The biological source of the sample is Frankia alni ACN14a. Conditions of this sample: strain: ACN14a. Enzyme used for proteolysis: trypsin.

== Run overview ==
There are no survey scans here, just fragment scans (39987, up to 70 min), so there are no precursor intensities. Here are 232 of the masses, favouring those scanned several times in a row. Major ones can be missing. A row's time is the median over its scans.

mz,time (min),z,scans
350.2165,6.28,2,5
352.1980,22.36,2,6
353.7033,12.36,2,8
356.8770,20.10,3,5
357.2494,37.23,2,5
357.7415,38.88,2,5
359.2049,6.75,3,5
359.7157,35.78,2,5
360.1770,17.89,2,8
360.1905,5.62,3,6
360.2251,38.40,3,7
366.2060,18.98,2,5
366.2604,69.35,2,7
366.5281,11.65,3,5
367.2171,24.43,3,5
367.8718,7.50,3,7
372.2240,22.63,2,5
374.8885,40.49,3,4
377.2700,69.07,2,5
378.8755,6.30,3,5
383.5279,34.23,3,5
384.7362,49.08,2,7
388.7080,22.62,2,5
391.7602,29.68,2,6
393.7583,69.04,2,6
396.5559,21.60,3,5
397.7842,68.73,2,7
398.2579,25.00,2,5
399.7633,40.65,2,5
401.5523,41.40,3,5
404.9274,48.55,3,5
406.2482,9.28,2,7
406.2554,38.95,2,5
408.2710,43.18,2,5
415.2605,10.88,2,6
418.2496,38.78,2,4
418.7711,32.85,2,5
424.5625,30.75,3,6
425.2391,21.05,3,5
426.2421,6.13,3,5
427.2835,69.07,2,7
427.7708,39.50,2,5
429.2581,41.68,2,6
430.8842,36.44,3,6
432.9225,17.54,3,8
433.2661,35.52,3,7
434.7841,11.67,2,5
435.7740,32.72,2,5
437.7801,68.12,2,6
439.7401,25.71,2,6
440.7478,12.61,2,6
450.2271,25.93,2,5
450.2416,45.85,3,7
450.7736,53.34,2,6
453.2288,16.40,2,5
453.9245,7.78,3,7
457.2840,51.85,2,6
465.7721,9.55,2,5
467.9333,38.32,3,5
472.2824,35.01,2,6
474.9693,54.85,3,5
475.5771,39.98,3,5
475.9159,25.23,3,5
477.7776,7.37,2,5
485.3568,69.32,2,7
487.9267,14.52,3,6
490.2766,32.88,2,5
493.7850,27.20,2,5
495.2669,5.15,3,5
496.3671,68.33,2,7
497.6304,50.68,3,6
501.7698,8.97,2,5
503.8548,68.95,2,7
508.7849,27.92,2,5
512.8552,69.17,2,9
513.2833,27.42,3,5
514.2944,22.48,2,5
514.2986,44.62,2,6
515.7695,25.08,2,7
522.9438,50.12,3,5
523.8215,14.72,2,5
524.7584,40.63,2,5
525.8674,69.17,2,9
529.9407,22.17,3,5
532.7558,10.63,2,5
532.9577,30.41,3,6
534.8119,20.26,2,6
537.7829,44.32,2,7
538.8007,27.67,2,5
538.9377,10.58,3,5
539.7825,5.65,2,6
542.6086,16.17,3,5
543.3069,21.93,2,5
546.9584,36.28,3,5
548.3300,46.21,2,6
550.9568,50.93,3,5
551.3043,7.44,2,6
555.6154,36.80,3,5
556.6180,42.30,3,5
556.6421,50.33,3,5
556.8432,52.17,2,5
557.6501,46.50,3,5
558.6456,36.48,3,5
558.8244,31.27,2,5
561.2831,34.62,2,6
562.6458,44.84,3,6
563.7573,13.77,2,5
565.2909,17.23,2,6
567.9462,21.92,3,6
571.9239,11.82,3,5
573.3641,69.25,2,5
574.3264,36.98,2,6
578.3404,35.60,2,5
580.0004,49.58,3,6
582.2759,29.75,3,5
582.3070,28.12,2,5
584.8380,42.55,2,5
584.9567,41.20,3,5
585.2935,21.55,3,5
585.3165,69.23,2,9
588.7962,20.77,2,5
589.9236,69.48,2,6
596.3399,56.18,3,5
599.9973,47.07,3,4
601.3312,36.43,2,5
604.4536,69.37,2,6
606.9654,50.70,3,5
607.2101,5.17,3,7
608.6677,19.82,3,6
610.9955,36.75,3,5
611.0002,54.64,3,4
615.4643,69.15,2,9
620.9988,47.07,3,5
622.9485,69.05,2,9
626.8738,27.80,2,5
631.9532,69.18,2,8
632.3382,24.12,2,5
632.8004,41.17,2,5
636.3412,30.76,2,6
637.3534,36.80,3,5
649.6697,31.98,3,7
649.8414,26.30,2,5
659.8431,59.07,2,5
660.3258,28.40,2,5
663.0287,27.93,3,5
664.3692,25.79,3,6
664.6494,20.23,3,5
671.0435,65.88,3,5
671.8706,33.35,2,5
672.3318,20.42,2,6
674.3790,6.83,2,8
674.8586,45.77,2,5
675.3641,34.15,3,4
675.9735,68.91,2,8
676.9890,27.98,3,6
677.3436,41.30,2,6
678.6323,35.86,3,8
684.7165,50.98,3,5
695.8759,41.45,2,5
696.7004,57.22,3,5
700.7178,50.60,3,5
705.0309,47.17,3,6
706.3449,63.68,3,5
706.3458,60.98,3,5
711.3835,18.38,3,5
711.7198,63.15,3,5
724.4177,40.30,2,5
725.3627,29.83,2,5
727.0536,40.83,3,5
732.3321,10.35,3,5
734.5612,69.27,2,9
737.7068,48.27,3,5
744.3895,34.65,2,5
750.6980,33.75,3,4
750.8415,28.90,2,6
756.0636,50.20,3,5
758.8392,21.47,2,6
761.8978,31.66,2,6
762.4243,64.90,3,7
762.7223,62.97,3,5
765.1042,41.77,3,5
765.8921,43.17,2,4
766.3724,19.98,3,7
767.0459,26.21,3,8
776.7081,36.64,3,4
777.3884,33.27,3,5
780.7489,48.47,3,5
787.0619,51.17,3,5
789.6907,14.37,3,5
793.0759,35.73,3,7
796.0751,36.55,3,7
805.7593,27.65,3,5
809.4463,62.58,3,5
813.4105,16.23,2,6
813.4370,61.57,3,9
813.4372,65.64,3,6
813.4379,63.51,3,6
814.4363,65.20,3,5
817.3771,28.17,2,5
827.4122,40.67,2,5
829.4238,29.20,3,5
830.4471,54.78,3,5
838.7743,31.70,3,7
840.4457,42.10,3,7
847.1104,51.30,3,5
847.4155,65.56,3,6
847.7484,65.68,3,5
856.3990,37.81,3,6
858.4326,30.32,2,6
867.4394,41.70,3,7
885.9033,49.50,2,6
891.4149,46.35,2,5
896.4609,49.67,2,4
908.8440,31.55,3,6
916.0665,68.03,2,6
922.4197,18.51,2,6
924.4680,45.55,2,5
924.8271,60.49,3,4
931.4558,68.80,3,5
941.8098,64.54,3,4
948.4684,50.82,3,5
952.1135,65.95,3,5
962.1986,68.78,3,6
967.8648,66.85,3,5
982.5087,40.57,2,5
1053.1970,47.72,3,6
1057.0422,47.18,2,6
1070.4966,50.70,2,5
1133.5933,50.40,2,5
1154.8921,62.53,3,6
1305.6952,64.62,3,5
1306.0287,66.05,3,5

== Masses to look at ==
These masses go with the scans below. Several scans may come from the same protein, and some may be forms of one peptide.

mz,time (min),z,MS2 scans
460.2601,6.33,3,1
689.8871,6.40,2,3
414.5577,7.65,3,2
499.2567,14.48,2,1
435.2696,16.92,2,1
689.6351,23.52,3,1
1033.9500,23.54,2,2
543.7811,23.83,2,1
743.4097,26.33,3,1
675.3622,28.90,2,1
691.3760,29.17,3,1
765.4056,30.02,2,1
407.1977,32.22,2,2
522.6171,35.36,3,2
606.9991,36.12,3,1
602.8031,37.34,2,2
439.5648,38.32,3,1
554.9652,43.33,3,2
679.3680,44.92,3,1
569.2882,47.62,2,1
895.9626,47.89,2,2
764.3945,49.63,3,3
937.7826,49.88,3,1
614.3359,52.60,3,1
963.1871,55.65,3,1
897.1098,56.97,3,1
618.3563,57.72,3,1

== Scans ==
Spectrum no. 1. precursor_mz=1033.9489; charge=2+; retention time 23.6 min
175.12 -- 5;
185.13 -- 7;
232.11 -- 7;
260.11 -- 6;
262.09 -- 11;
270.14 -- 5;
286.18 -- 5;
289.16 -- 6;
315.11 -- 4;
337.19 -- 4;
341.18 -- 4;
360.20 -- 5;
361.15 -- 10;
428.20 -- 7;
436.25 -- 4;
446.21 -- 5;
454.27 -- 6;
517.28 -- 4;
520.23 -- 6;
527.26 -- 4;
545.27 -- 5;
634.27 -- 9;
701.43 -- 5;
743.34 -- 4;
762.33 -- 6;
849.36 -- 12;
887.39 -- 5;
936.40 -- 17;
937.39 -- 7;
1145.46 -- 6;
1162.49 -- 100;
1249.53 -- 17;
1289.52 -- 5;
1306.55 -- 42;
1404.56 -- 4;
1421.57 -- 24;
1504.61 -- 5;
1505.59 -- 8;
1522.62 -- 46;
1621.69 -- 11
Peak identities: 175.12 -> y1; 289.16 -> y2; 360.20 -> y3; 520.23 -> y4; 634.27 -> y5; 762.33 -> y6; 849.36 -> y7; 936.40 -> y8; 1162.49 -> y10; 1249.53 -> y11; 1306.55 -> y12; 1421.57 -> y13; 1522.62 -> y14; 1621.69 -> y15; 185.13 -> b2; 286.18 -> b3; 446.21 -> b4; 545.27 -> b5; 1145.46 -> y10-NH3; 1289.52 -> y12-NH3; 1504.61 -> y14-H2O; 1505.59 -> y14-NH3; 428.20 -> b4-H2O; 743.34 -> b7-H2O; 887.39 -> b9-H2O; 517.28 -> a5; 232.11 -> internal C[Carbamidomethyl]V-CO; 260.11 -> internal C[Carbamidomethyl]V; 262.09 -> internal TC[Carbamidomethyl]; 361.15 -> internal TC[Carbamidomethyl]V
Match: LATC[Carbamidomethyl]VTDGSPESSQNC[Carbamidomethyl]ANR (high, 99%)
From: High-affinity branched chain amino acid ABC transporter, amino acid-binding protein (FRAAL0792, Q0RSK1)

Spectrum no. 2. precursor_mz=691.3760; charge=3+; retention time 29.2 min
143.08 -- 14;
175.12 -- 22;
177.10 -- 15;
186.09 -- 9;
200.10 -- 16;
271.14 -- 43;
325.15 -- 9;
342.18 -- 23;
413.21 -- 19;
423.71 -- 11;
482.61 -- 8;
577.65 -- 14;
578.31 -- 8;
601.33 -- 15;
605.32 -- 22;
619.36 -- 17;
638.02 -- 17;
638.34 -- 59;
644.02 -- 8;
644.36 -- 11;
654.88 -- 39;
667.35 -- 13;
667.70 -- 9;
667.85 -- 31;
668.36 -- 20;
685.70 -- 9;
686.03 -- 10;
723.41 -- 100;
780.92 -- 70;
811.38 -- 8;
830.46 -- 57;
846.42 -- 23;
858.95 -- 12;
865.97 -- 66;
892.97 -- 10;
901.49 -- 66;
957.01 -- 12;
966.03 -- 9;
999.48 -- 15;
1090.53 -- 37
Peak identities: 175.12 -> y1; 619.36 -> y13^2+; 654.88 -> y14^2+; 723.41 -> y15^2+; 780.92 -> y16^2+; 830.46 -> y17^2+; 865.97 -> y18^2+; 901.49 -> y19^2+; 601.33 -> y19^3+; 644.02 -> y20^3+; 667.70 -> y21^3+; 143.08 -> b2; 271.14 -> b3; 342.18 -> b4; 413.21 -> b5; 957.01 -> y20-NH3^2+; 325.15 -> b4-NH3; 685.70 -> p-NH3^3+; 186.09 -> internal AN; 200.10 -> internal AQ; 644.36 -> y20^3+ iso1
Match: AAQAAVDHANAALGGVGGRPLR (fairly high, 90%)
From: High-affinity branched chain amino acid ABC transporter, amino acid-binding protein (FRAAL0792, Q0RSK1)

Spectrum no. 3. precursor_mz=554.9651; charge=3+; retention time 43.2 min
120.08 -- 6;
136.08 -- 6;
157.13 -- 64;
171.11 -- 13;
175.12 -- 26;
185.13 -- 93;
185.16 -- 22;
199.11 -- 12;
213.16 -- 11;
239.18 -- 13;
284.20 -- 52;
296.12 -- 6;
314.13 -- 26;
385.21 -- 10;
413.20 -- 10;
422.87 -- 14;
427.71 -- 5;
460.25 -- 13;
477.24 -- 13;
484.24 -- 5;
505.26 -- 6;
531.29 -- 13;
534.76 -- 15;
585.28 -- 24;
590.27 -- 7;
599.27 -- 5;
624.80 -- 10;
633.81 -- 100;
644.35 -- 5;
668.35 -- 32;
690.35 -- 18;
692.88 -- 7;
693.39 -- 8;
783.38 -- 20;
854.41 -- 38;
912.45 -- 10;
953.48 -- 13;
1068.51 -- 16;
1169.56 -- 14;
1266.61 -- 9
Peak identities: 175.12 -> y1; 460.25 -> y4; 531.29 -> y5; 668.35 -> y6; 783.38 -> y7; 854.41 -> y8; 427.71 -> y8^2+; 953.48 -> y9; 477.24 -> y9^2+; 1068.51 -> y10; 534.76 -> y10^2+; 1169.56 -> y11; 585.28 -> y11^2+; 1266.61 -> y12; 633.81 -> y12^2+; 690.35 -> y13^2+; 185.13 -> b2; 284.20 -> b3; 624.80 -> y12-H2O^2+; 157.13 -> a2; 171.11 -> internal VA; 185.16 -> internal LV-CO; 199.11 -> internal PT; 213.16 -> internal LV; 296.12 -> internal PTD-H2O; 314.13 -> internal PTD; 413.20 -> internal PTDV; 484.24 -> internal PTDVA
Match: ALVLPTDVADHAAVDR (high, 99%)
From: Short-chain dehydrogenase/reductase (FRAAL3477, Q0RK39)

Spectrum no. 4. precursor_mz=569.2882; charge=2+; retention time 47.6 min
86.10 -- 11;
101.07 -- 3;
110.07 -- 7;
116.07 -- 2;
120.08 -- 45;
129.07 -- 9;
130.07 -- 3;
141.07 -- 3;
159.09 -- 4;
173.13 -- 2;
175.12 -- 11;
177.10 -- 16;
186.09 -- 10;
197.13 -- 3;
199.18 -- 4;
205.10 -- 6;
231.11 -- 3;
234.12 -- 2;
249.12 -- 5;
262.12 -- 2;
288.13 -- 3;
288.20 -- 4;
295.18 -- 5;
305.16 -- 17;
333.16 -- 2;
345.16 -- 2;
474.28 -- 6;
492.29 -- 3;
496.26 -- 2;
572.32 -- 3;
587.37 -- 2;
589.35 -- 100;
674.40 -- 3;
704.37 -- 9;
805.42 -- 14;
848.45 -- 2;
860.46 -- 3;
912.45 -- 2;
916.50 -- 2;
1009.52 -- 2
Peak identities: 175.12 -> y1; 288.20 -> y2; 492.29 -> y4; 589.35 -> y5; 295.18 -> y5^2+; 704.37 -> y6; 805.42 -> y7; 1009.52 -> y9; 129.07 -> b2; 186.09 -> b3; 333.16 -> b4; 474.28 -> y4-H2O; 572.32 -> y5-NH3; 496.26 -> y9-H2O^2+; 101.07 -> a2; 305.16 -> a4; 177.10 -> internal GF-CO; 205.10 -> internal GF; 231.11 -> internal FT-H2O; 249.12 -> internal FT; 262.12 -> internal GGF; 86.10 -> immonium L/I; 120.08 -> immonium F
Match: AGGFTDPGFLR (high, 99%)
From: Short-chain dehydrogenase/reductase (FRAAL3477, Q0RK39)

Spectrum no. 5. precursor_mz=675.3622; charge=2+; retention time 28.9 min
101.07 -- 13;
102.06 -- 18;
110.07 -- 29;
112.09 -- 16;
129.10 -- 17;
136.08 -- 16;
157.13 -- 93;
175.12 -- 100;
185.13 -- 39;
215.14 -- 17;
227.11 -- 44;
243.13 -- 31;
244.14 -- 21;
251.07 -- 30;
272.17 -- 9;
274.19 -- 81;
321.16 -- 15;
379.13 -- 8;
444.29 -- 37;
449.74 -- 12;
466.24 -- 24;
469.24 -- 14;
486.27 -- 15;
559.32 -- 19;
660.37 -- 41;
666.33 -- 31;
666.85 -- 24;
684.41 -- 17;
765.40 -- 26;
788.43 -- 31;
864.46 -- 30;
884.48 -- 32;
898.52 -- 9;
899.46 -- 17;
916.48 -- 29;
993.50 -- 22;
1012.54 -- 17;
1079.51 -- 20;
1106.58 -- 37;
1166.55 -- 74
Peak identities: 175.12 -> y1; 466.24 -> y3; 666.33 -> y5; 765.40 -> y6; 864.46 -> y7; 993.50 -> y8; 1106.58 -> y9; 244.14 -> b2; 486.27 -> b4; 684.41 -> b6; 884.48 -> b8; 1012.54 -> b9; 321.16 -> y2-NH3; 227.11 -> b2-NH3; 469.24 -> b4-NH3; 666.85 -> p-NH3^2+; 215.14 -> internal LE-CO; 243.13 -> internal LE; 101.07 -> immonium Q; 102.06 -> immonium E; 112.09 -> immonium R-NH3; 136.08 -> immonium Y
Match: SRLEVVAEQYR (high, 99%)
From: Coproporphyrin III ferrochelatase (cpfC, Q0RH75)

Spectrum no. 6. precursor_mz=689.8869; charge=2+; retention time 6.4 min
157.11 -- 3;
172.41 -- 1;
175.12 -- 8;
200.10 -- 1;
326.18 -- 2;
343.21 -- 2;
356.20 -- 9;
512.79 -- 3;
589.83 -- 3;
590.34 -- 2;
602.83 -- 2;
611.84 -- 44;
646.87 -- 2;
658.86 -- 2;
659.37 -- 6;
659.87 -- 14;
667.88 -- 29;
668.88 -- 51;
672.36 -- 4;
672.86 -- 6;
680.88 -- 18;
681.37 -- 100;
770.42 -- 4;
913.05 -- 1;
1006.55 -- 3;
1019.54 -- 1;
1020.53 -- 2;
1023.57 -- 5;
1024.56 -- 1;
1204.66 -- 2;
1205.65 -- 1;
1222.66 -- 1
Peak identities: 175.12 -> y1; 343.21 -> y3; 770.42 -> y8; 1023.57 -> y10; 590.34 -> y11^2+; 200.10 -> b2; 356.20 -> b3; 1204.66 -> b12; 602.83 -> b12^2+; 157.11 -> y1-H2O; 326.18 -> y3-NH3; 1006.55 -> y10-NH3; 1019.54 -> b10-NH3; 680.88 -> p-H2O^2+; 681.37 -> p-NH3^2+; 1020.53 -> b10-NH3 iso1
Match: AQRPRPTTGAPAR (fairly high, 90%)
From: Short-chain dehydrogenase/reductase (FRAAL3477, Q0RK39)

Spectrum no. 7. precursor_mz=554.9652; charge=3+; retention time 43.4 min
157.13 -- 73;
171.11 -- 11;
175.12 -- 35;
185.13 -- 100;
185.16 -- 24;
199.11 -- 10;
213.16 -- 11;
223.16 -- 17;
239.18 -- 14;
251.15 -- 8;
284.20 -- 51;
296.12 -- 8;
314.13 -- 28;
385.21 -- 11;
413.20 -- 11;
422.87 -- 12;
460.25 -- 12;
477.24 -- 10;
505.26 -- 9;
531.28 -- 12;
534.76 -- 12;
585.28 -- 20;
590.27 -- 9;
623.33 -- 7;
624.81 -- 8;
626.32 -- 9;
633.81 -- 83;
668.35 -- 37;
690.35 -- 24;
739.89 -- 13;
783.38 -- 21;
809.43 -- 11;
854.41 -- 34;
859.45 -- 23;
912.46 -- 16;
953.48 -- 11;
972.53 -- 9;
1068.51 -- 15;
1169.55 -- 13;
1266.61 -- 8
Same precursor as scan 3 and at about the same time. Shared peaks include that scan's y9^2+, y10, y10^2+, y11, y11^2+, y12, y12^2+ and y13^2+.
Peak identities: 175.12 -> y1; 460.25 -> y4; 531.28 -> y5; 668.35 -> y6; 783.38 -> y7; 854.41 -> y8; 953.48 -> y9; 477.24 -> y9^2+; 1068.51 -> y10; 534.76 -> y10^2+; 1169.55 -> y11; 585.28 -> y11^2+; 1266.61 -> y12; 633.81 -> y12^2+; 690.35 -> y13^2+; 739.89 -> y14^2+; 185.13 -> b2; 284.20 -> b3; 624.81 -> y12-H2O^2+; 157.13 -> a2; 171.11 -> internal VA; 185.16 -> internal LV-CO; 199.11 -> internal PT; 213.16 -> internal LV; 296.12 -> internal PTD-H2O; 314.13 -> internal PTD; 413.20 -> internal PTDV
Match: ALVLPTDVADHAAVDR (high, 99%)
From: Short-chain dehydrogenase/reductase (FRAAL3477, Q0RK39)

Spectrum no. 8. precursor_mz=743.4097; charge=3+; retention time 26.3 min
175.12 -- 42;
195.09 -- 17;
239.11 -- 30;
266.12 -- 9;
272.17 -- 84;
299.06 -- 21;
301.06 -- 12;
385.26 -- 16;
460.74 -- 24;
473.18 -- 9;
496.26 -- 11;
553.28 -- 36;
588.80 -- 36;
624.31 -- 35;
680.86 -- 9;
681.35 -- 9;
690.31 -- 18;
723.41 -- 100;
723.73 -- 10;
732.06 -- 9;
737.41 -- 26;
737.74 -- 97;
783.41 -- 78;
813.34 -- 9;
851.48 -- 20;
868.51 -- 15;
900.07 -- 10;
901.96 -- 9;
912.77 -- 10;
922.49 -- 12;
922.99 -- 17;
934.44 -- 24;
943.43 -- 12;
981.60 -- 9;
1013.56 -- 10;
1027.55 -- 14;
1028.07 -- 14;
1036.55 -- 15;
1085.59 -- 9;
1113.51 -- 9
Peak identities: 175.12 -> y1; 385.26 -> y3; 868.51 -> y9; 981.60 -> y10; 723.41 -> y15^2+; 1036.55 -> y22^2+; 783.41 -> b8; 460.74 -> b9^2+; 496.26 -> b10^2+; 553.28 -> b11^2+; 588.80 -> b12^2+; 624.31 -> b13^2+; 680.86 -> b14^2+; 922.49 -> b20^2+; 1027.55 -> b22^2+; 851.48 -> y9-NH3; 737.41 -> p-H2O^3+; 737.74 -> p-NH3^3+
Match: RAAQAAVDHANAALGGVGGRPLR (fairly high, 90%)
From: High-affinity branched chain amino acid ABC transporter, amino acid-binding protein (FRAAL0792, Q0RSK1)

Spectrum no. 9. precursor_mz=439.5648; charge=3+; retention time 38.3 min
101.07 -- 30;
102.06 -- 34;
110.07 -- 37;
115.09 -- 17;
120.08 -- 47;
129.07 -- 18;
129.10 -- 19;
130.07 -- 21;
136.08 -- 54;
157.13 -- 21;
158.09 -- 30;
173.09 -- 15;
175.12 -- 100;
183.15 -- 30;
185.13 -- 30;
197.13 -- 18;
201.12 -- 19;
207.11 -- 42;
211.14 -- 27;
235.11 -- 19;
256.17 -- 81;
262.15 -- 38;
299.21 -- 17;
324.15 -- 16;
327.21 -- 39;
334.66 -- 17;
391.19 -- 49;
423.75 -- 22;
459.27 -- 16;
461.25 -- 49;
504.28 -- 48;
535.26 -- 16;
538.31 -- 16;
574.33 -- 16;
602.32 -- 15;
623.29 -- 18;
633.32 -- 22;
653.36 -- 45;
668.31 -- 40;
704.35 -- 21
Peak identities: 175.12 -> y1; 262.15 -> y2; 391.19 -> y3; 504.28 -> y4; 633.32 -> y5; 704.35 -> y6; 129.07 -> b2; 158.09 -> y1-NH3; 101.07 -> a2; 102.06 -> immonium E
Match: AGLQTAAAEIESR (high, 99%)
From: Short-chain dehydrogenase/reductase (FRAAL3477, Q0RK39)

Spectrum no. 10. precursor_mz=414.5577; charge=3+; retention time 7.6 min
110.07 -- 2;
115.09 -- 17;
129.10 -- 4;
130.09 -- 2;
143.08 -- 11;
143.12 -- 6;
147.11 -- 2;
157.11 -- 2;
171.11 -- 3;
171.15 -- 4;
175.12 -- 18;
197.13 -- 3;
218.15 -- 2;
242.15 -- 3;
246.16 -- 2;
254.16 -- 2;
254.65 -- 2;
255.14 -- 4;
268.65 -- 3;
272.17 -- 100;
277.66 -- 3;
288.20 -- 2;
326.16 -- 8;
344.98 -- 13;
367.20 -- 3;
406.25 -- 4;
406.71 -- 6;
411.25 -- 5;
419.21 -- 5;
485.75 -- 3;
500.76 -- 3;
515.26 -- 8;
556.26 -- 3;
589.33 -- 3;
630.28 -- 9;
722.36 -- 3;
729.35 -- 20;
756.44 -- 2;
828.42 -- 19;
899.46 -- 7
Peak identities: 175.12 -> y1; 272.17 -> y2; 500.76 -> y8^2+; 367.20 -> y9^3+; 143.08 -> b2; 242.15 -> b3; 485.75 -> b9^2+; 157.11 -> y1-H2O; 254.16 -> y2-H2O; 255.14 -> y2-NH3; 115.09 -> a2; 143.12 -> internal AV-CO; 171.11 -> internal AV; 515.26 -> internal DKDR
Match: AAVVDKDRDPR (fairly high, 90%)
From: 3-hydroxyisobutyryl-CoA hydrolase (FRAAL2805, Q0RM03)

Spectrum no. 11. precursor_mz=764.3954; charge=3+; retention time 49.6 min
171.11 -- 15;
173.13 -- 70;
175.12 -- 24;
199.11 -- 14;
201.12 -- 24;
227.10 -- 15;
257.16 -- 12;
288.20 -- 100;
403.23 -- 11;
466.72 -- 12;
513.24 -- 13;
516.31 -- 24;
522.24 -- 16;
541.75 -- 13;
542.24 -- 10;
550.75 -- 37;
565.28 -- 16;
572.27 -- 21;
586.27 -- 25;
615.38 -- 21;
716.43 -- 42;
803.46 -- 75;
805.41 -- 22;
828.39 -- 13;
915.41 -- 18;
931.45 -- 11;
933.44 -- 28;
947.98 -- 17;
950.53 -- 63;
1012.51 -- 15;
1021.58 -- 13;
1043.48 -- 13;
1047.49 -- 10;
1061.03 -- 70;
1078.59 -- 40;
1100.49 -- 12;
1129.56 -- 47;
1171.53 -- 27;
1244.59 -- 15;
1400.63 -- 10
Peak identities: 175.12 -> y1; 288.20 -> y2; 403.23 -> y3; 516.31 -> y4; 615.38 -> y5; 716.43 -> y6; 803.46 -> y7; 950.53 -> y8; 1021.58 -> y9; 1078.59 -> y10; 947.98 -> y18^2+; 1012.51 -> y19^2+; 1061.03 -> y20^2+; 171.11 -> b2; 173.13 -> internal TV-CO; 199.11 -> internal PE-CO; 201.12 -> internal TV; 227.10 -> internal PE
Match: AVPEADRTSASQGAFSTVLDLR (high, 99%)
From: High-affinity branched chain amino acid ABC transporter, amino acid-binding protein (FRAAL0792, Q0RSK1)

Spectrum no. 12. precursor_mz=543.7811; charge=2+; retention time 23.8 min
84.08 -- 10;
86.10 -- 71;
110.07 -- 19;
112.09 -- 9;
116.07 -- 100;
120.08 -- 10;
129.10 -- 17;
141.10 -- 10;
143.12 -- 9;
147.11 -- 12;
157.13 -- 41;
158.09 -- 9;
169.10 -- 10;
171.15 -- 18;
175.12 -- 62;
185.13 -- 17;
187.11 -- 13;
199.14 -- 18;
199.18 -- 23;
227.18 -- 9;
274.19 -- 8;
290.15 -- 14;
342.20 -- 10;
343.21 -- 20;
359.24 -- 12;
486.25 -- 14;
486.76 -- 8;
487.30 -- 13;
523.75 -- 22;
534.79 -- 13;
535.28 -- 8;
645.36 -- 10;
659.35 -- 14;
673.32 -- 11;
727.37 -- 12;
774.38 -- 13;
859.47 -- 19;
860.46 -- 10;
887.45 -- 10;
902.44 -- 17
Peak identities: 175.12 -> y1; 359.24 -> y3; 487.30 -> y5; 659.35 -> y7; 902.44 -> y9; 185.13 -> b2; 158.09 -> y1-NH3; 157.13 -> a2; 86.10 -> immonium L/I; 112.09 -> immonium R-NH3
Match: AIDQGDAGALR (high, 98%)
From: SnoaL-like domain-containing protein (FRAAL3060, Q0RLA1)

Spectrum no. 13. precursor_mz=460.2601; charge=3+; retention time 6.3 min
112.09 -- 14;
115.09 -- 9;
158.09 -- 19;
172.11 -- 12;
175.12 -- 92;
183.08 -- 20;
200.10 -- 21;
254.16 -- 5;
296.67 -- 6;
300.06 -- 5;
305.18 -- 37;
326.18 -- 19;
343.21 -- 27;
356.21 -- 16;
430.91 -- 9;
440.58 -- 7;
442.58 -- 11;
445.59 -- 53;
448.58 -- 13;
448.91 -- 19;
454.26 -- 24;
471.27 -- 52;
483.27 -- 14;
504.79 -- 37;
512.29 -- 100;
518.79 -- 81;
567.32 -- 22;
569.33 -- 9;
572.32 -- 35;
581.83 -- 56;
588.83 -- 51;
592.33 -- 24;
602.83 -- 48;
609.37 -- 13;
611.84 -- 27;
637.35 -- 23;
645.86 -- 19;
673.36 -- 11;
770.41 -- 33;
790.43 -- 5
Same neutral mass as scan 6, at another charge and at about the same time. Recurring here: that scan's b2, b3, b12^2+, y1, y3 and y8.
Peak identities: 175.12 -> y1; 343.21 -> y3; 172.11 -> y3^2+; 471.27 -> y5; 572.32 -> y6; 673.36 -> y7; 770.41 -> y8; 512.29 -> y10^2+; 200.10 -> b2; 356.21 -> b3; 305.18 -> b5^2+; 483.27 -> b9^2+; 518.79 -> b10^2+; 567.32 -> b11^2+; 602.83 -> b12^2+; 158.09 -> y1-NH3; 326.18 -> y3-NH3; 581.83 -> y11-NH3^2+; 645.86 -> y12-NH3^2+; 183.08 -> b2-NH3; 592.33 -> b5-NH3; 296.67 -> b5-NH3^2+; 790.43 -> b7-NH3; 454.26 -> p-H2O^3+; 254.16 -> internal RP; 112.09 -> immonium R-NH3
Match: AQRPRPTTGAPAR (high, 99%)
From: Short-chain dehydrogenase/reductase (FRAAL3477, Q0RK39)

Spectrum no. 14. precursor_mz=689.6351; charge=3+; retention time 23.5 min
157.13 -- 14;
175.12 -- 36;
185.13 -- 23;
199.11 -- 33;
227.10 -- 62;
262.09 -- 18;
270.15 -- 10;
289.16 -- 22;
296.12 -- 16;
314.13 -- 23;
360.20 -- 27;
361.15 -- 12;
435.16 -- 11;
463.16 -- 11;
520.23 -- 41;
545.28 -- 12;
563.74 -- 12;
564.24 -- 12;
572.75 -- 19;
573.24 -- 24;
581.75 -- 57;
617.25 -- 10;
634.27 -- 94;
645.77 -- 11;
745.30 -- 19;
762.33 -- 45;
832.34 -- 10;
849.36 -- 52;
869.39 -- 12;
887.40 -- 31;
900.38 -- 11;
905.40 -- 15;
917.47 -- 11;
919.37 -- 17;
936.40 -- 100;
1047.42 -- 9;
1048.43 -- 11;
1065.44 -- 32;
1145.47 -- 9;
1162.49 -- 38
The same neutral mass as scan 1, in a different charge state and at about the same time. Recurring here: that scan's y2, y3, y4, y5, y6, y7, y8 and y10.
Peak identities: 175.12 -> y1; 289.16 -> y2; 360.20 -> y3; 520.23 -> y4; 634.27 -> y5; 762.33 -> y6; 849.36 -> y7; 936.40 -> y8; 1065.44 -> y9; 1162.49 -> y10; 581.75 -> y10^2+; 185.13 -> b2; 545.28 -> b5; 905.40 -> b9; 617.25 -> y5-NH3; 745.30 -> y6-NH3; 832.34 -> y7-NH3; 919.37 -> y8-NH3; 1047.42 -> y9-H2O; 1145.47 -> y10-NH3; 572.75 -> y10-H2O^2+; 573.24 -> y10-NH3^2+; 887.40 -> b9-H2O; 157.13 -> a2; 199.11 -> internal PE-CO; 227.10 -> internal PE; 262.09 -> internal TC[Carbamidomethyl]; 296.12 -> internal SPE-H2O; 314.13 -> internal SPE; 1048.43 -> y9-H2O iso1
Match: LATC[Carbamidomethyl]VTDGSPESSQNC[Carbamidomethyl]ANR (high, 99%)
From: High-affinity branched chain amino acid ABC transporter, amino acid-binding protein (FRAAL0792, Q0RSK1)

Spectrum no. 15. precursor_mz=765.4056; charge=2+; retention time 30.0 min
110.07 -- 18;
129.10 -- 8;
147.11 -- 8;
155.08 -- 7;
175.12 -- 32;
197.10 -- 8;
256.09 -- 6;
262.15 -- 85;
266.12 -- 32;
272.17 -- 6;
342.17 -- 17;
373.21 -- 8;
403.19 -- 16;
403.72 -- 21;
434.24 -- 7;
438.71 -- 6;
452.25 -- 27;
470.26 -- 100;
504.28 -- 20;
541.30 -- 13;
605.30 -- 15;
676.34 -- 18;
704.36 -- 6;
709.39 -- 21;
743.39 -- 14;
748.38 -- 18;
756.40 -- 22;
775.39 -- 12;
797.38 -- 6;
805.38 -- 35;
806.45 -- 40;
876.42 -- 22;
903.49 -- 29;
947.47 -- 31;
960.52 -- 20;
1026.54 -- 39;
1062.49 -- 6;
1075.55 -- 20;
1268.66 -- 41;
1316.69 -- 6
Relative to scan 9, this peptide measures about 213.12 Da heavier. The peaks in common include that scan's y1, y2, y4 and y6.
Peak identities: 175.12 -> y1; 262.15 -> y2; 504.28 -> y4; 704.36 -> y6; 775.39 -> y7; 947.47 -> y9; 1075.55 -> y10; 1316.69 -> y13; 1026.54 -> b11; 1268.66 -> b13; 197.10 -> b2-NH3; 756.40 -> p-H2O^2+
Match: GRAGLQTAAAEIESR (high, 99%)
From: Short-chain dehydrogenase/reductase (FRAAL3477, Q0RK39)

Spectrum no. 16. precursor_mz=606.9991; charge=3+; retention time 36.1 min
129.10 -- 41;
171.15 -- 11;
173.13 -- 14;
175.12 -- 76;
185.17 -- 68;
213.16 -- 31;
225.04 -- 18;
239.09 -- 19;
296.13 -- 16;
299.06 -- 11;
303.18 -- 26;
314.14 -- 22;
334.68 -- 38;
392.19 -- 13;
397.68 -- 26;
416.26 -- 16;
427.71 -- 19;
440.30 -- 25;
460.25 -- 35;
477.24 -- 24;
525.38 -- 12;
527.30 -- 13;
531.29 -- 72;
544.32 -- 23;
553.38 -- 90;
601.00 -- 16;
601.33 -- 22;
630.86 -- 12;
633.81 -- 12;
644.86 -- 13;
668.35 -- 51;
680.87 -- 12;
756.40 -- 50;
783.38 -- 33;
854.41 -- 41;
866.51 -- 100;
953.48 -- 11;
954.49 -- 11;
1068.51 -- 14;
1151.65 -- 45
Against scan 7, this peptide measures about 156.10 Da heavier. The peaks in common include scan 7's y5, y6, y7, y8, y9, y9^2+, y10 and y12^2+. Moved by the same mass: that scan's b3 to 440.30 (b4 here).
Peak identities: 175.12 -> y1; 460.25 -> y4; 531.29 -> y5; 668.35 -> y6; 334.68 -> y6^2+; 783.38 -> y7; 392.19 -> y7^2+; 854.41 -> y8; 427.71 -> y8^2+; 953.48 -> y9; 477.24 -> y9^2+; 1068.51 -> y10; 633.81 -> y12^2+; 440.30 -> b4; 553.38 -> b5; 866.51 -> b8; 1151.65 -> b11; 644.86 -> b12^2+; 525.38 -> a5; 601.00 -> p-H2O^3+; 185.17 -> internal LV-CO; 213.16 -> internal LV; 296.13 -> internal PTD-H2O; 314.14 -> internal PTD; 601.33 -> p-H2O^3+ iso1; 954.49 -> y9 iso1
Match: RALVLPTDVADHAAVDR (high, 99%)
From: Short-chain dehydrogenase/reductase (FRAAL3477, Q0RK39)

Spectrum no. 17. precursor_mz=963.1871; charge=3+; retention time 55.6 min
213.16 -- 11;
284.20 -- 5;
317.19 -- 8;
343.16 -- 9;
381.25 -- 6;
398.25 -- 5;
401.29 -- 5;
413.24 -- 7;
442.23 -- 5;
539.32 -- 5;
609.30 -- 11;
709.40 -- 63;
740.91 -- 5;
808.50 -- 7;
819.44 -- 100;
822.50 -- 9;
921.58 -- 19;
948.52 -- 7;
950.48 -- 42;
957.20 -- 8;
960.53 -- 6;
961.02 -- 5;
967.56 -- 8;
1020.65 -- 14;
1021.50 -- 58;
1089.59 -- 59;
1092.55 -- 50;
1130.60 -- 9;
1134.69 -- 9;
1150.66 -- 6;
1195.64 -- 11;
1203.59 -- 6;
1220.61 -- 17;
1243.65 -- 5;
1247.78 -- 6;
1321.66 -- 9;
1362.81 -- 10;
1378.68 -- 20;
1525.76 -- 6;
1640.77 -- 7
Peak identities: 317.19 -> y3; 609.30 -> y5; 819.44 -> y7; 950.48 -> y8; 1021.50 -> y9; 1092.55 -> y10; 1220.61 -> y11; 1321.66 -> y12; 1378.68 -> y13; 1525.76 -> y14; 1640.77 -> y15; 213.16 -> b2; 284.20 -> b3; 413.24 -> b4; 822.50 -> b8; 921.58 -> b9; 1020.65 -> b10; 1134.69 -> b12; 1247.78 -> b13; 1362.81 -> b14; 1203.59 -> y11-NH3; 960.53 -> b20-H2O^2+; 961.02 -> b20-NH3^2+; 343.16 -> internal GGID
Match: LVAEKPIAVVGGIDFGTQAAMPIYEAAR (high, 99%)
From: High-affinity branched chain amino acid ABC transporter, amino acid-binding protein (FRAAL0792, Q0RSK1)

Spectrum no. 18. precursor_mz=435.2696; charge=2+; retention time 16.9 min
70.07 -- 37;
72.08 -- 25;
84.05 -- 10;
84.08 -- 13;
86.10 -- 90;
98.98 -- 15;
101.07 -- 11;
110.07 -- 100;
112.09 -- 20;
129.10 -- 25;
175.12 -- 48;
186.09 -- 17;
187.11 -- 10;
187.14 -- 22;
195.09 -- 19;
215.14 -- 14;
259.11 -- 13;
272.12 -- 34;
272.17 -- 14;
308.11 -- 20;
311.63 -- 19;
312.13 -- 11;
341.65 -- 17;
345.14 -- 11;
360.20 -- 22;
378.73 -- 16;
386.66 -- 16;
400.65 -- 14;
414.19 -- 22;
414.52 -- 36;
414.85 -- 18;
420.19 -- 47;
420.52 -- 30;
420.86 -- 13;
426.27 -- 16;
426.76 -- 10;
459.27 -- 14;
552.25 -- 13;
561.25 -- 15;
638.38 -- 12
Peak identities: 175.12 -> y1; 272.17 -> y2; 378.73 -> y6^2+; 215.14 -> b2; 638.38 -> y5-NH3; 187.14 -> a2; 426.27 -> p-H2O^2+; 426.76 -> p-NH3^2+; 70.07 -> immonium P; 86.10 -> immonium L/I; 112.09 -> immonium R-NH3
Match: LTLNRPR (low, 45%)
From: 3-hydroxyisobutyryl-CoA hydrolase (FRAAL2805, Q0RM03), if the peptide is right

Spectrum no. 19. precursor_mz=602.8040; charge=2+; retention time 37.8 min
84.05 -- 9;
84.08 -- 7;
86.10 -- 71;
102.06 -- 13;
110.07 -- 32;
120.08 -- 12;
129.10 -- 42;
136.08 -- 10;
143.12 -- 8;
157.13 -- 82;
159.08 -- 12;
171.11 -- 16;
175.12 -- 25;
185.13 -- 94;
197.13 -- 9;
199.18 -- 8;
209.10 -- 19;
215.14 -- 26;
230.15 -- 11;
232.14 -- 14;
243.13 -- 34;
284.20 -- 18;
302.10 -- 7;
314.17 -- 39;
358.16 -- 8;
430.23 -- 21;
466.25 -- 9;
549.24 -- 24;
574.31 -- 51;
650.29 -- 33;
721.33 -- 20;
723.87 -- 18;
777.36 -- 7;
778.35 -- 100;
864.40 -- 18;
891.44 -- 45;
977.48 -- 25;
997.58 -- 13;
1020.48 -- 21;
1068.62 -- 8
Peak identities: 175.12 -> y1; 232.14 -> y2; 549.24 -> y5; 650.29 -> y6; 721.33 -> y7; 778.35 -> y8; 891.44 -> y9; 1020.48 -> y10; 185.13 -> b2; 314.17 -> b3; 157.13 -> a2; 143.12 -> internal LG-CO; 159.08 -> internal TG; 171.11 -> internal LG; 215.14 -> internal LE-CO; 243.13 -> internal LE; 84.05 -> immonium E-H2O; 86.10 -> immonium L/I; 102.06 -> immonium E
Match: ALELGATGMEGR (high, 99%)
From: VOC domain-containing protein (FRAAL3406, Q0RKA8)

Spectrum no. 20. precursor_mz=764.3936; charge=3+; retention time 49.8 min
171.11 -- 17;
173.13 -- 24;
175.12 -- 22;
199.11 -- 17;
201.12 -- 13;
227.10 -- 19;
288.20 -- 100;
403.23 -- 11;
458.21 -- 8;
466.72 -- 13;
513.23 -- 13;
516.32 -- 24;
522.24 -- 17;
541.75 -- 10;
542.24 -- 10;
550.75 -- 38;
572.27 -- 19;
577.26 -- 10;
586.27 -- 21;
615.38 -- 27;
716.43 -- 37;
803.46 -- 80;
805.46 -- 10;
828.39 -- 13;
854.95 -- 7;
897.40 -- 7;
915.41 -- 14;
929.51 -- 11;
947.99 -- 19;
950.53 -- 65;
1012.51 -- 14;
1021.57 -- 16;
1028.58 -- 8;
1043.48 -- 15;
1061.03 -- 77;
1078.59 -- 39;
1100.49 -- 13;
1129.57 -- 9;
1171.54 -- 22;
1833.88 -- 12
The same precursor as scan 11 and at about the same time. The peaks in common include that scan's y6, y7, y8, y9, y10, y18^2+, y19^2+ and y20^2+.
Peak identities: 175.12 -> y1; 288.20 -> y2; 403.23 -> y3; 516.32 -> y4; 615.38 -> y5; 716.43 -> y6; 803.46 -> y7; 950.53 -> y8; 1021.57 -> y9; 1078.59 -> y10; 854.95 -> y16^2+; 947.99 -> y18^2+; 1012.51 -> y19^2+; 1061.03 -> y20^2+; 171.11 -> b2; 173.13 -> internal TV-CO; 199.11 -> internal PE-CO; 201.12 -> internal TV; 227.10 -> internal PE
Match: AVPEADRTSASQGAFSTVLDLR (high, 99%)
From: High-affinity branched chain amino acid ABC transporter, amino acid-binding protein (FRAAL0792, Q0RSK1)

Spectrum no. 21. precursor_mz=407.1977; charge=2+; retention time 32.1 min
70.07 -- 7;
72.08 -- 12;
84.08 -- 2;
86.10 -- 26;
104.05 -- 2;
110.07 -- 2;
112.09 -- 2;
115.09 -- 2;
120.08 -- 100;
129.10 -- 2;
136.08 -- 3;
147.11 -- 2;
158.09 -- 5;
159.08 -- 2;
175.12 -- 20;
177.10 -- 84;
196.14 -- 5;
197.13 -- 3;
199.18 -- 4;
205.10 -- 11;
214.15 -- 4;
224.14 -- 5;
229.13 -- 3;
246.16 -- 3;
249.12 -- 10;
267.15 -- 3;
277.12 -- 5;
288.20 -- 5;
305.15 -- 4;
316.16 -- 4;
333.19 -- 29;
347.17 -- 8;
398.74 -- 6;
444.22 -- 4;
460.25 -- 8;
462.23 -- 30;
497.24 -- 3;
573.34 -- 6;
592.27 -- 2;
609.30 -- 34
Peak identities: 175.12 -> y1; 246.16 -> y2; 333.19 -> y3; 462.23 -> y4; 609.30 -> y5; 305.15 -> y5^2+; 205.10 -> b2; 158.09 -> y1-NH3; 229.13 -> y2-NH3; 316.16 -> y3-NH3; 444.22 -> y4-H2O; 592.27 -> y5-NH3; 177.10 -> a2; 159.08 -> internal SA; 249.12 -> internal FE-CO; 277.12 -> internal FE; 112.09 -> immonium R-NH3; 120.08 -> immonium F
Match: GFFESAR (high, 99%)
From: Short-chain dehydrogenase/reductase (FRAAL3477, Q0RK39)

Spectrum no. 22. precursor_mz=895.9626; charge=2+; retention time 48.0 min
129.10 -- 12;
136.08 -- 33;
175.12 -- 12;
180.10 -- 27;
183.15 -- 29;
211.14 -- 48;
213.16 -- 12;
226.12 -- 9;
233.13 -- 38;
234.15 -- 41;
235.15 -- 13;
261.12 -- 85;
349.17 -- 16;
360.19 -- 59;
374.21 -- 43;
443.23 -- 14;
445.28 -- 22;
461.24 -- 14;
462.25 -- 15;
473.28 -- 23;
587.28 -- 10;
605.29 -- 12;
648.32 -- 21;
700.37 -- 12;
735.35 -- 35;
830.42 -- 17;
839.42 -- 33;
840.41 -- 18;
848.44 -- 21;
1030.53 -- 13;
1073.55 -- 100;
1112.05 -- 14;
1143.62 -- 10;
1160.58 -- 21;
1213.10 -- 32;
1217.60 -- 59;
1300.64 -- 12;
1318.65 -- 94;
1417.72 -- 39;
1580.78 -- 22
Peak identities: 234.15 -> y2; 349.17 -> y3; 462.25 -> y4; 648.32 -> y6; 735.35 -> y7; 848.44 -> y8; 1073.55 -> y10; 1160.58 -> y11; 1217.60 -> y12; 1318.65 -> y13; 1417.72 -> y14; 1580.78 -> y15; 839.42 -> y16^2+; 211.14 -> b2; 374.21 -> b3; 473.28 -> b4; 129.10 -> y1-H2O; 1300.64 -> y13-H2O; 700.37 -> b7-H2O; 183.15 -> a2; 445.28 -> a4; 226.12 -> internal PQ; 233.13 -> internal PY-CO; 261.12 -> internal PY; 360.19 -> internal PYV; 461.24 -> internal PYVT; 605.29 -> internal PYVTGS; 136.08 -> immonium Y
Match: IPYVTGSPQLSGELDSK (high, 99%)
From: High-affinity branched chain amino acid ABC transporter, amino acid-binding protein (FRAAL0792, Q0RSK1)

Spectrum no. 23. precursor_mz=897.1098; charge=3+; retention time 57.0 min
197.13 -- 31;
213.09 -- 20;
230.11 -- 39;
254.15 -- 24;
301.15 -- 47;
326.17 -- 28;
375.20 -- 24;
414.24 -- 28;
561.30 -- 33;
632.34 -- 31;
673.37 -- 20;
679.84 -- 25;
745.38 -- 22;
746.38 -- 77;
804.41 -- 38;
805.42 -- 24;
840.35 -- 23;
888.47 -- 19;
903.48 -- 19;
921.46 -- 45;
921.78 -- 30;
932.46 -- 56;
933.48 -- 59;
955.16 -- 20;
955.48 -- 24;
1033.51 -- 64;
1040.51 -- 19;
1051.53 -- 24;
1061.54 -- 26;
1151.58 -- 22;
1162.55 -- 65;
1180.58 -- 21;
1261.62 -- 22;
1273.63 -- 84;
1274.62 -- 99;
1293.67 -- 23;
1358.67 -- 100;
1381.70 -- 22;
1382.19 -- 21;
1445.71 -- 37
Peak identities: 375.20 -> y3; 561.30 -> y5; 632.34 -> y6; 746.38 -> y7; 932.46 -> y8; 1033.51 -> y9; 1162.55 -> y10; 1261.62 -> y11; 1358.67 -> y12; 679.84 -> y12^2+; 1445.71 -> y13; 230.11 -> b2; 301.15 -> b3; 414.24 -> b4; 213.09 -> b2-NH3; 197.13 -> internal PV; 326.17 -> internal PVE
Match: TQALIEETATWSPVETWNASVAER (high, 99%)
From: VOC domain-containing protein (FRAAL3406, Q0RKA8)

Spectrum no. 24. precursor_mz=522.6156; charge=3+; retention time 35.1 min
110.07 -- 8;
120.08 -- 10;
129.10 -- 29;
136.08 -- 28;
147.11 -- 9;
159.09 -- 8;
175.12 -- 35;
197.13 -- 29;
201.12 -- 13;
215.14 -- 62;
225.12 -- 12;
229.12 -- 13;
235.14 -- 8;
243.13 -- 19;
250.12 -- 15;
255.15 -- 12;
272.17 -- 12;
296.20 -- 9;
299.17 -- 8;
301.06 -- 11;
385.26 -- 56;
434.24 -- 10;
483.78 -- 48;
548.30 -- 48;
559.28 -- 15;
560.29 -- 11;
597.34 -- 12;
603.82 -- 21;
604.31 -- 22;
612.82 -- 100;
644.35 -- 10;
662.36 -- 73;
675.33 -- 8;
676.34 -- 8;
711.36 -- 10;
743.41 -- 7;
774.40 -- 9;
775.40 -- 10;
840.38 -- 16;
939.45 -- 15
Peak identities: 175.12 -> y1; 272.17 -> y2; 385.26 -> y3; 597.34 -> y5; 299.17 -> y5^2+; 434.24 -> y7^2+; 483.78 -> y8^2+; 548.30 -> y9^2+; 612.82 -> y10^2+; 662.36 -> y11^2+; 243.13 -> b2; 255.15 -> y2-NH3; 603.82 -> y10-H2O^2+; 604.31 -> y10-NH3^2+; 225.12 -> b2-H2O; 215.14 -> a2; 201.12 -> internal VE-CO; 229.12 -> internal VE
Match: ELVEEVRNPDLPR (high, 99%)
From: Coproporphyrin III ferrochelatase (cpfC, Q0RH75)

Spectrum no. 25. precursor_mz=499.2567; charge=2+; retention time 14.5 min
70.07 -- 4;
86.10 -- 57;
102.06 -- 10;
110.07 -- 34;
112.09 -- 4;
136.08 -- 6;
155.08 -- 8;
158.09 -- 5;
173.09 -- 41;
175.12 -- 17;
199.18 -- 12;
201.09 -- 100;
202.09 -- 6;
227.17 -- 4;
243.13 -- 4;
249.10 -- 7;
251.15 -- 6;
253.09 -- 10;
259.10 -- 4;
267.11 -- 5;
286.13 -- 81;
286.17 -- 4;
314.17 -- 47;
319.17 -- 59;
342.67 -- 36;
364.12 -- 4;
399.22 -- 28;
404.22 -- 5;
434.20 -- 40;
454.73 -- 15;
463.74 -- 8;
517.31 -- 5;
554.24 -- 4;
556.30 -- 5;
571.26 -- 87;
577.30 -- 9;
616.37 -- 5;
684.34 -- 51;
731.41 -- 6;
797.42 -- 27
Peak identities: 175.12 -> y1; 319.17 -> y3; 434.20 -> y4; 571.26 -> y5; 286.13 -> y5^2+; 684.34 -> y6; 342.67 -> y6^2+; 797.42 -> y7; 399.22 -> y7^2+; 463.74 -> y8^2+; 201.09 -> b2; 314.17 -> b3; 158.09 -> y1-NH3; 554.24 -> y5-NH3; 454.73 -> y8-H2O^2+; 173.09 -> a2; 199.18 -> internal LL-CO; 227.17 -> internal LL; 243.13 -> internal EL; 251.15 -> internal LH; 253.09 -> internal HD; 86.10 -> immonium L/I; 102.06 -> immonium E; 110.07 -> immonium H; 112.09 -> immonium R-NH3
Match: AELLHDGSR (high, 99%)
From: Short-chain dehydrogenase/reductase (FRAAL3477, Q0RK39)

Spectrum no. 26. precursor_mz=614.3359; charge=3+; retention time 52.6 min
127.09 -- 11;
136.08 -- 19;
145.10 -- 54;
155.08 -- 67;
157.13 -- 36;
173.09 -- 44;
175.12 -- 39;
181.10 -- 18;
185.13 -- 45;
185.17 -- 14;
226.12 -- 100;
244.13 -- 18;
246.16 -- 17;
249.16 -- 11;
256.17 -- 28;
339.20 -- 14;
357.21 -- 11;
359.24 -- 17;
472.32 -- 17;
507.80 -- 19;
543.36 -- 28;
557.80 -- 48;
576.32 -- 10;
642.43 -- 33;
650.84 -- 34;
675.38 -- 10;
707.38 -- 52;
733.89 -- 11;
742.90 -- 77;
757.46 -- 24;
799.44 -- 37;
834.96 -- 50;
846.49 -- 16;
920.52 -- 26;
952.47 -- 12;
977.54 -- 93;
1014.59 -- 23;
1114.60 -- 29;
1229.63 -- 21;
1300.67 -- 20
Peak identities: 175.12 -> y1; 246.16 -> y2; 359.24 -> y3; 472.32 -> y4; 543.36 -> y5; 642.43 -> y6; 757.46 -> y7; 920.52 -> y8; 977.54 -> y9; 1114.60 -> y10; 557.80 -> y10^2+; 1229.63 -> y11; 1300.67 -> y12; 650.84 -> y12^2+; 707.38 -> y13^2+; 742.90 -> y14^2+; 799.44 -> y15^2+; 834.96 -> y16^2+; 173.09 -> b2; 244.13 -> b3; 357.21 -> b4; 733.89 -> y14-H2O^2+; 155.08 -> b2-H2O; 226.12 -> b3-H2O; 339.20 -> b4-H2O; 145.10 -> a2; 157.13 -> internal AL-CO; 185.13 -> internal AL; 256.17 -> internal ALA; 136.08 -> immonium Y
Match: ATALALADHGYDVALLAR (high, 99%)
From: Short-chain dehydrogenase/reductase (FRAAL3477, Q0RK39)

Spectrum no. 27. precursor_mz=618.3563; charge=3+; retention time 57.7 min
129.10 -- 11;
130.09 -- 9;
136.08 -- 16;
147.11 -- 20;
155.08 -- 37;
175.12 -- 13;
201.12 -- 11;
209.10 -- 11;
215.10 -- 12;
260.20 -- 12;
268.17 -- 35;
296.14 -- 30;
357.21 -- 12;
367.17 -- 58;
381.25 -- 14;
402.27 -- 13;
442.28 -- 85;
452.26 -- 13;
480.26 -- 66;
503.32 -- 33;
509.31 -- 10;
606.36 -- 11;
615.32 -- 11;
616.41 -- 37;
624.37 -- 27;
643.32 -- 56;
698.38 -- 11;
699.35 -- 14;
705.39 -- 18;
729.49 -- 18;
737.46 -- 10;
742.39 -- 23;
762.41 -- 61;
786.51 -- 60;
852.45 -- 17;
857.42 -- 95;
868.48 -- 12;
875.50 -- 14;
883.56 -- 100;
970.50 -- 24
Peak identities: 147.11 -> y1; 260.20 -> y2; 402.27 -> y4; 503.32 -> y5; 616.41 -> y6; 729.49 -> y7; 786.51 -> y8; 883.56 -> y9; 442.28 -> y9^2+; 296.14 -> b3; 367.17 -> b4; 480.26 -> b5; 643.32 -> b6; 742.39 -> b7; 857.42 -> b8; 970.50 -> b9; 129.10 -> y1-H2O; 130.09 -> y1-NH3; 452.26 -> a5; 155.08 -> internal PG; 209.10 -> internal AH; 215.10 -> internal VD; 268.17 -> internal LPG; 357.21 -> internal LTAA; 381.25 -> internal LPGL; 136.08 -> immonium Y
Match: SAHALYVDLPGLLTAAIK (high, 99%)
From: High-affinity branched chain amino acid ABC transporter, amino acid-binding protein (FRAAL0792, Q0RSK1)
Likely co-fragmented peptide: IVNEELVAILGGGTTTLR (3+, m/z 619.35): 175.12 -> y1; 698.38 -> b6; 705.39 -> y7; 762.41 -> y8; 868.48 -> b8; 875.50 -> y9

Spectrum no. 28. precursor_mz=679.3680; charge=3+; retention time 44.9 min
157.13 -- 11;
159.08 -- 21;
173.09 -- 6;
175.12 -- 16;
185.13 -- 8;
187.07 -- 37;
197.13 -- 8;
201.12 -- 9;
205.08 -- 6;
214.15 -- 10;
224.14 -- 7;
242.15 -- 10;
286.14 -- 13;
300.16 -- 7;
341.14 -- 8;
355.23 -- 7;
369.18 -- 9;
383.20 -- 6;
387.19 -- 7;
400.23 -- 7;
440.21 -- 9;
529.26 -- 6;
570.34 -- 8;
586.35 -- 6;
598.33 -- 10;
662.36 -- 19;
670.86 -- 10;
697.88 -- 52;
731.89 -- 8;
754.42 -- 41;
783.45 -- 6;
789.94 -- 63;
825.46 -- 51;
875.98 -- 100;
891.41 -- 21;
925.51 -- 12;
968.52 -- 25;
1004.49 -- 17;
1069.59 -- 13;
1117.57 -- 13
Peak identities: 175.12 -> y1; 400.23 -> y4; 570.34 -> y6; 968.52 -> y10; 598.33 -> y12^2+; 662.36 -> y13^2+; 697.88 -> y14^2+; 754.42 -> y15^2+; 789.94 -> y16^2+; 825.46 -> y17^2+; 875.98 -> y18^2+; 925.51 -> y19^2+; 187.07 -> b2; 286.14 -> b3; 387.19 -> b4; 529.26 -> b6; 383.20 -> y4-NH3; 369.18 -> b4-H2O; 440.21 -> b5-H2O; 159.08 -> a2; 157.13 -> internal AL-CO; 173.09 -> internal TA; 185.13 -> internal AL; 201.12 -> internal VT; 300.16 -> internal EVA
Match: DAVTAALAQARPATEVAPGAR (high, 99%)
From: HipA-like kinase domain-containing protein (FRAAL1770, Q0RPV7)

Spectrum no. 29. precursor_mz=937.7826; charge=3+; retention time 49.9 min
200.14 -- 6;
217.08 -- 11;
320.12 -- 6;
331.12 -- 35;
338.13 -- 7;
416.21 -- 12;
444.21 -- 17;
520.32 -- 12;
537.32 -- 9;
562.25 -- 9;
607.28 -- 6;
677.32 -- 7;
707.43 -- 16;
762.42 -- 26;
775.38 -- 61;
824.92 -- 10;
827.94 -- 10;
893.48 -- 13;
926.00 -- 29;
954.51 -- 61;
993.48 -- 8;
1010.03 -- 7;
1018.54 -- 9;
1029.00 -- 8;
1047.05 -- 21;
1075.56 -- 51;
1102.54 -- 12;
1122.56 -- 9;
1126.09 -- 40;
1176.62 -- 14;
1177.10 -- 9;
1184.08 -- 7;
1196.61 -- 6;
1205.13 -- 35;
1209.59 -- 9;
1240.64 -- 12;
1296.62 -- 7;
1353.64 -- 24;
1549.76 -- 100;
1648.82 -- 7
Peak identities: 537.32 -> y4; 707.43 -> y6; 893.48 -> y8; 1122.56 -> y11; 1209.59 -> y12; 1296.62 -> y13; 1353.64 -> y14; 677.32 -> y14^2+; 1549.76 -> y16; 775.38 -> y16^2+; 1648.82 -> y17; 824.92 -> y17^2+; 993.48 -> y20^2+; 1029.00 -> y21^2+; 1102.54 -> y22^2+; 1184.08 -> y23^2+; 217.08 -> b2; 331.12 -> b3; 444.21 -> b4; 607.28 -> b5; 416.21 -> a4; 320.12 -> internal SSY-H2O; 338.13 -> internal SSY
Match: TDNLYFASSYVPVGSSGGDADAVAYRK picked at isotope +1 (high, 99%)
From: High-affinity branched chain amino acid ABC transporter, amino acid-binding protein (FRAAL0792, Q0RSK1)

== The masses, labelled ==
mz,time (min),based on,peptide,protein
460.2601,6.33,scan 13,AQRPRPTTGAPAR,Short-chain dehydrogenase/reductase (Q0RK39)
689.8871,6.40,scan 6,AQRPRPTTGAPAR,Short-chain dehydrogenase/reductase (Q0RK39)
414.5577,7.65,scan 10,AAVVDKDRDPR,3-hydroxyisobutyryl-CoA hydrolase (Q0RM03)
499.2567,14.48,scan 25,AELLHDGSR,Short-chain dehydrogenase/reductase (Q0RK39)
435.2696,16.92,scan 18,LTLNRPR (only a guess),"3-hydroxyisobutyryl-CoA hydrolase (Q0RM03), if the peptide is right"
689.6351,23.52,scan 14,LATC[Carbamidomethyl]VTDGSPESSQNC[Carbamidomethyl]ANR,"High-affinity branched chain amino acid ABC transporter, amino acid-binding protein (Q0RSK1)"
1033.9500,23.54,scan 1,LATC[Carbamidomethyl]VTDGSPESSQNC[Carbamidomethyl]ANR,"High-affinity branched chain amino acid ABC transporter, amino acid-binding protein (Q0RSK1)"
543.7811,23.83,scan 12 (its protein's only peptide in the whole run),AIDQGDAGALR,SnoaL-like domain-containing protein (Q0RLA1) (rests on one peptide)
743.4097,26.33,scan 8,RAAQAAVDHANAALGGVGGRPLR,"High-affinity branched chain amino acid ABC transporter, amino acid-binding protein (Q0RSK1)"
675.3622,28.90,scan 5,SRLEVVAEQYR,cpfC
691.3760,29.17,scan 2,AAQAAVDHANAALGGVGGRPLR,"High-affinity branched chain amino acid ABC transporter, amino acid-binding protein (Q0RSK1)"
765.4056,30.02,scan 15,GRAGLQTAAAEIESR,Short-chain dehydrogenase/reductase (Q0RK39)
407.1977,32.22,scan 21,GFFESAR,Short-chain dehydrogenase/reductase (Q0RK39)
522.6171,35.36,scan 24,ELVEEVRNPDLPR,cpfC
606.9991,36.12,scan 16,RALVLPTDVADHAAVDR,Short-chain dehydrogenase/reductase (Q0RK39)
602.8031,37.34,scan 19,ALELGATGMEGR,VOC domain-containing protein (Q0RKA8)
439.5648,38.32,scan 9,AGLQTAAAEIESR,Short-chain dehydrogenase/reductase (Q0RK39)
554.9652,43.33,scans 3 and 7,ALVLPTDVADHAAVDR,Short-chain dehydrogenase/reductase (Q0RK39)
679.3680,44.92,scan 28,DAVTAALAQARPATEVAPGAR,HipA-like kinase domain-containing protein (Q0RPV7)
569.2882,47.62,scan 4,AGGFTDPGFLR,Short-chain dehydrogenase/reductase (Q0RK39)
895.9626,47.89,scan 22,IPYVTGSPQLSGELDSK,"High-affinity branched chain amino acid ABC transporter, amino acid-binding protein (Q0RSK1)"
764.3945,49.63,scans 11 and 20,AVPEADRTSASQGAFSTVLDLR,"High-affinity branched chain amino acid ABC transporter, amino acid-binding protein (Q0RSK1)"
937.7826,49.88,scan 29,TDNLYFASSYVPVGSSGGDADAVAYRK picked at isotope +1,"High-affinity branched chain amino acid ABC transporter, amino acid-binding protein (Q0RSK1)"
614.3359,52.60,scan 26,ATALALADHGYDVALLAR,Short-chain dehydrogenase/reductase (Q0RK39)
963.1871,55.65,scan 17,LVAEKPIAVVGGIDFGTQAAMPIYEAAR,"High-affinity branched chain amino acid ABC transporter, amino acid-binding protein (Q0RSK1)"
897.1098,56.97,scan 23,TQALIEETATWSPVETWNASVAER,VOC domain-containing protein (Q0RKA8)
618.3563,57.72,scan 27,SAHALYVDLPGLLTAAIK,"High-affinity branched chain amino acid ABC transporter, amino acid-binding protein (Q0RSK1)"

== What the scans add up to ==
- Scans 1, 2, 8, 11, 14, 17, 20, 22, 27 and 29: 8 peptides of High-affinity branched chain amino acid ABC transporter, amino acid-binding protein (FRAAL0792, Q0RSK1). These scans cover residues 21-107, 135-152 and 237-285 of its 363 residues.
- Scans 3, 4, 6, 7, 9, 13, 15, 16, 21, 25 and 26: 9 peptides of Short-chain dehydrogenase/reductase (FRAAL3477, Q0RK39). These scans cover residues 30-62, 65-81, 173-188, 308-318 and 343-355 of its 360 residues.
- Scans 5 and 24: 2 peptides of Coproporphyrin III ferrochelatase (cpfC, Q0RH75). These scans cover residues 43-53 and 314-326 of its 388 residues.
- Scans 19 and 23: 2 peptides of VOC domain-containing protein (FRAAL3406, Q0RKA8). These scans cover residues 96-107 and 156-179 of its 186 residues.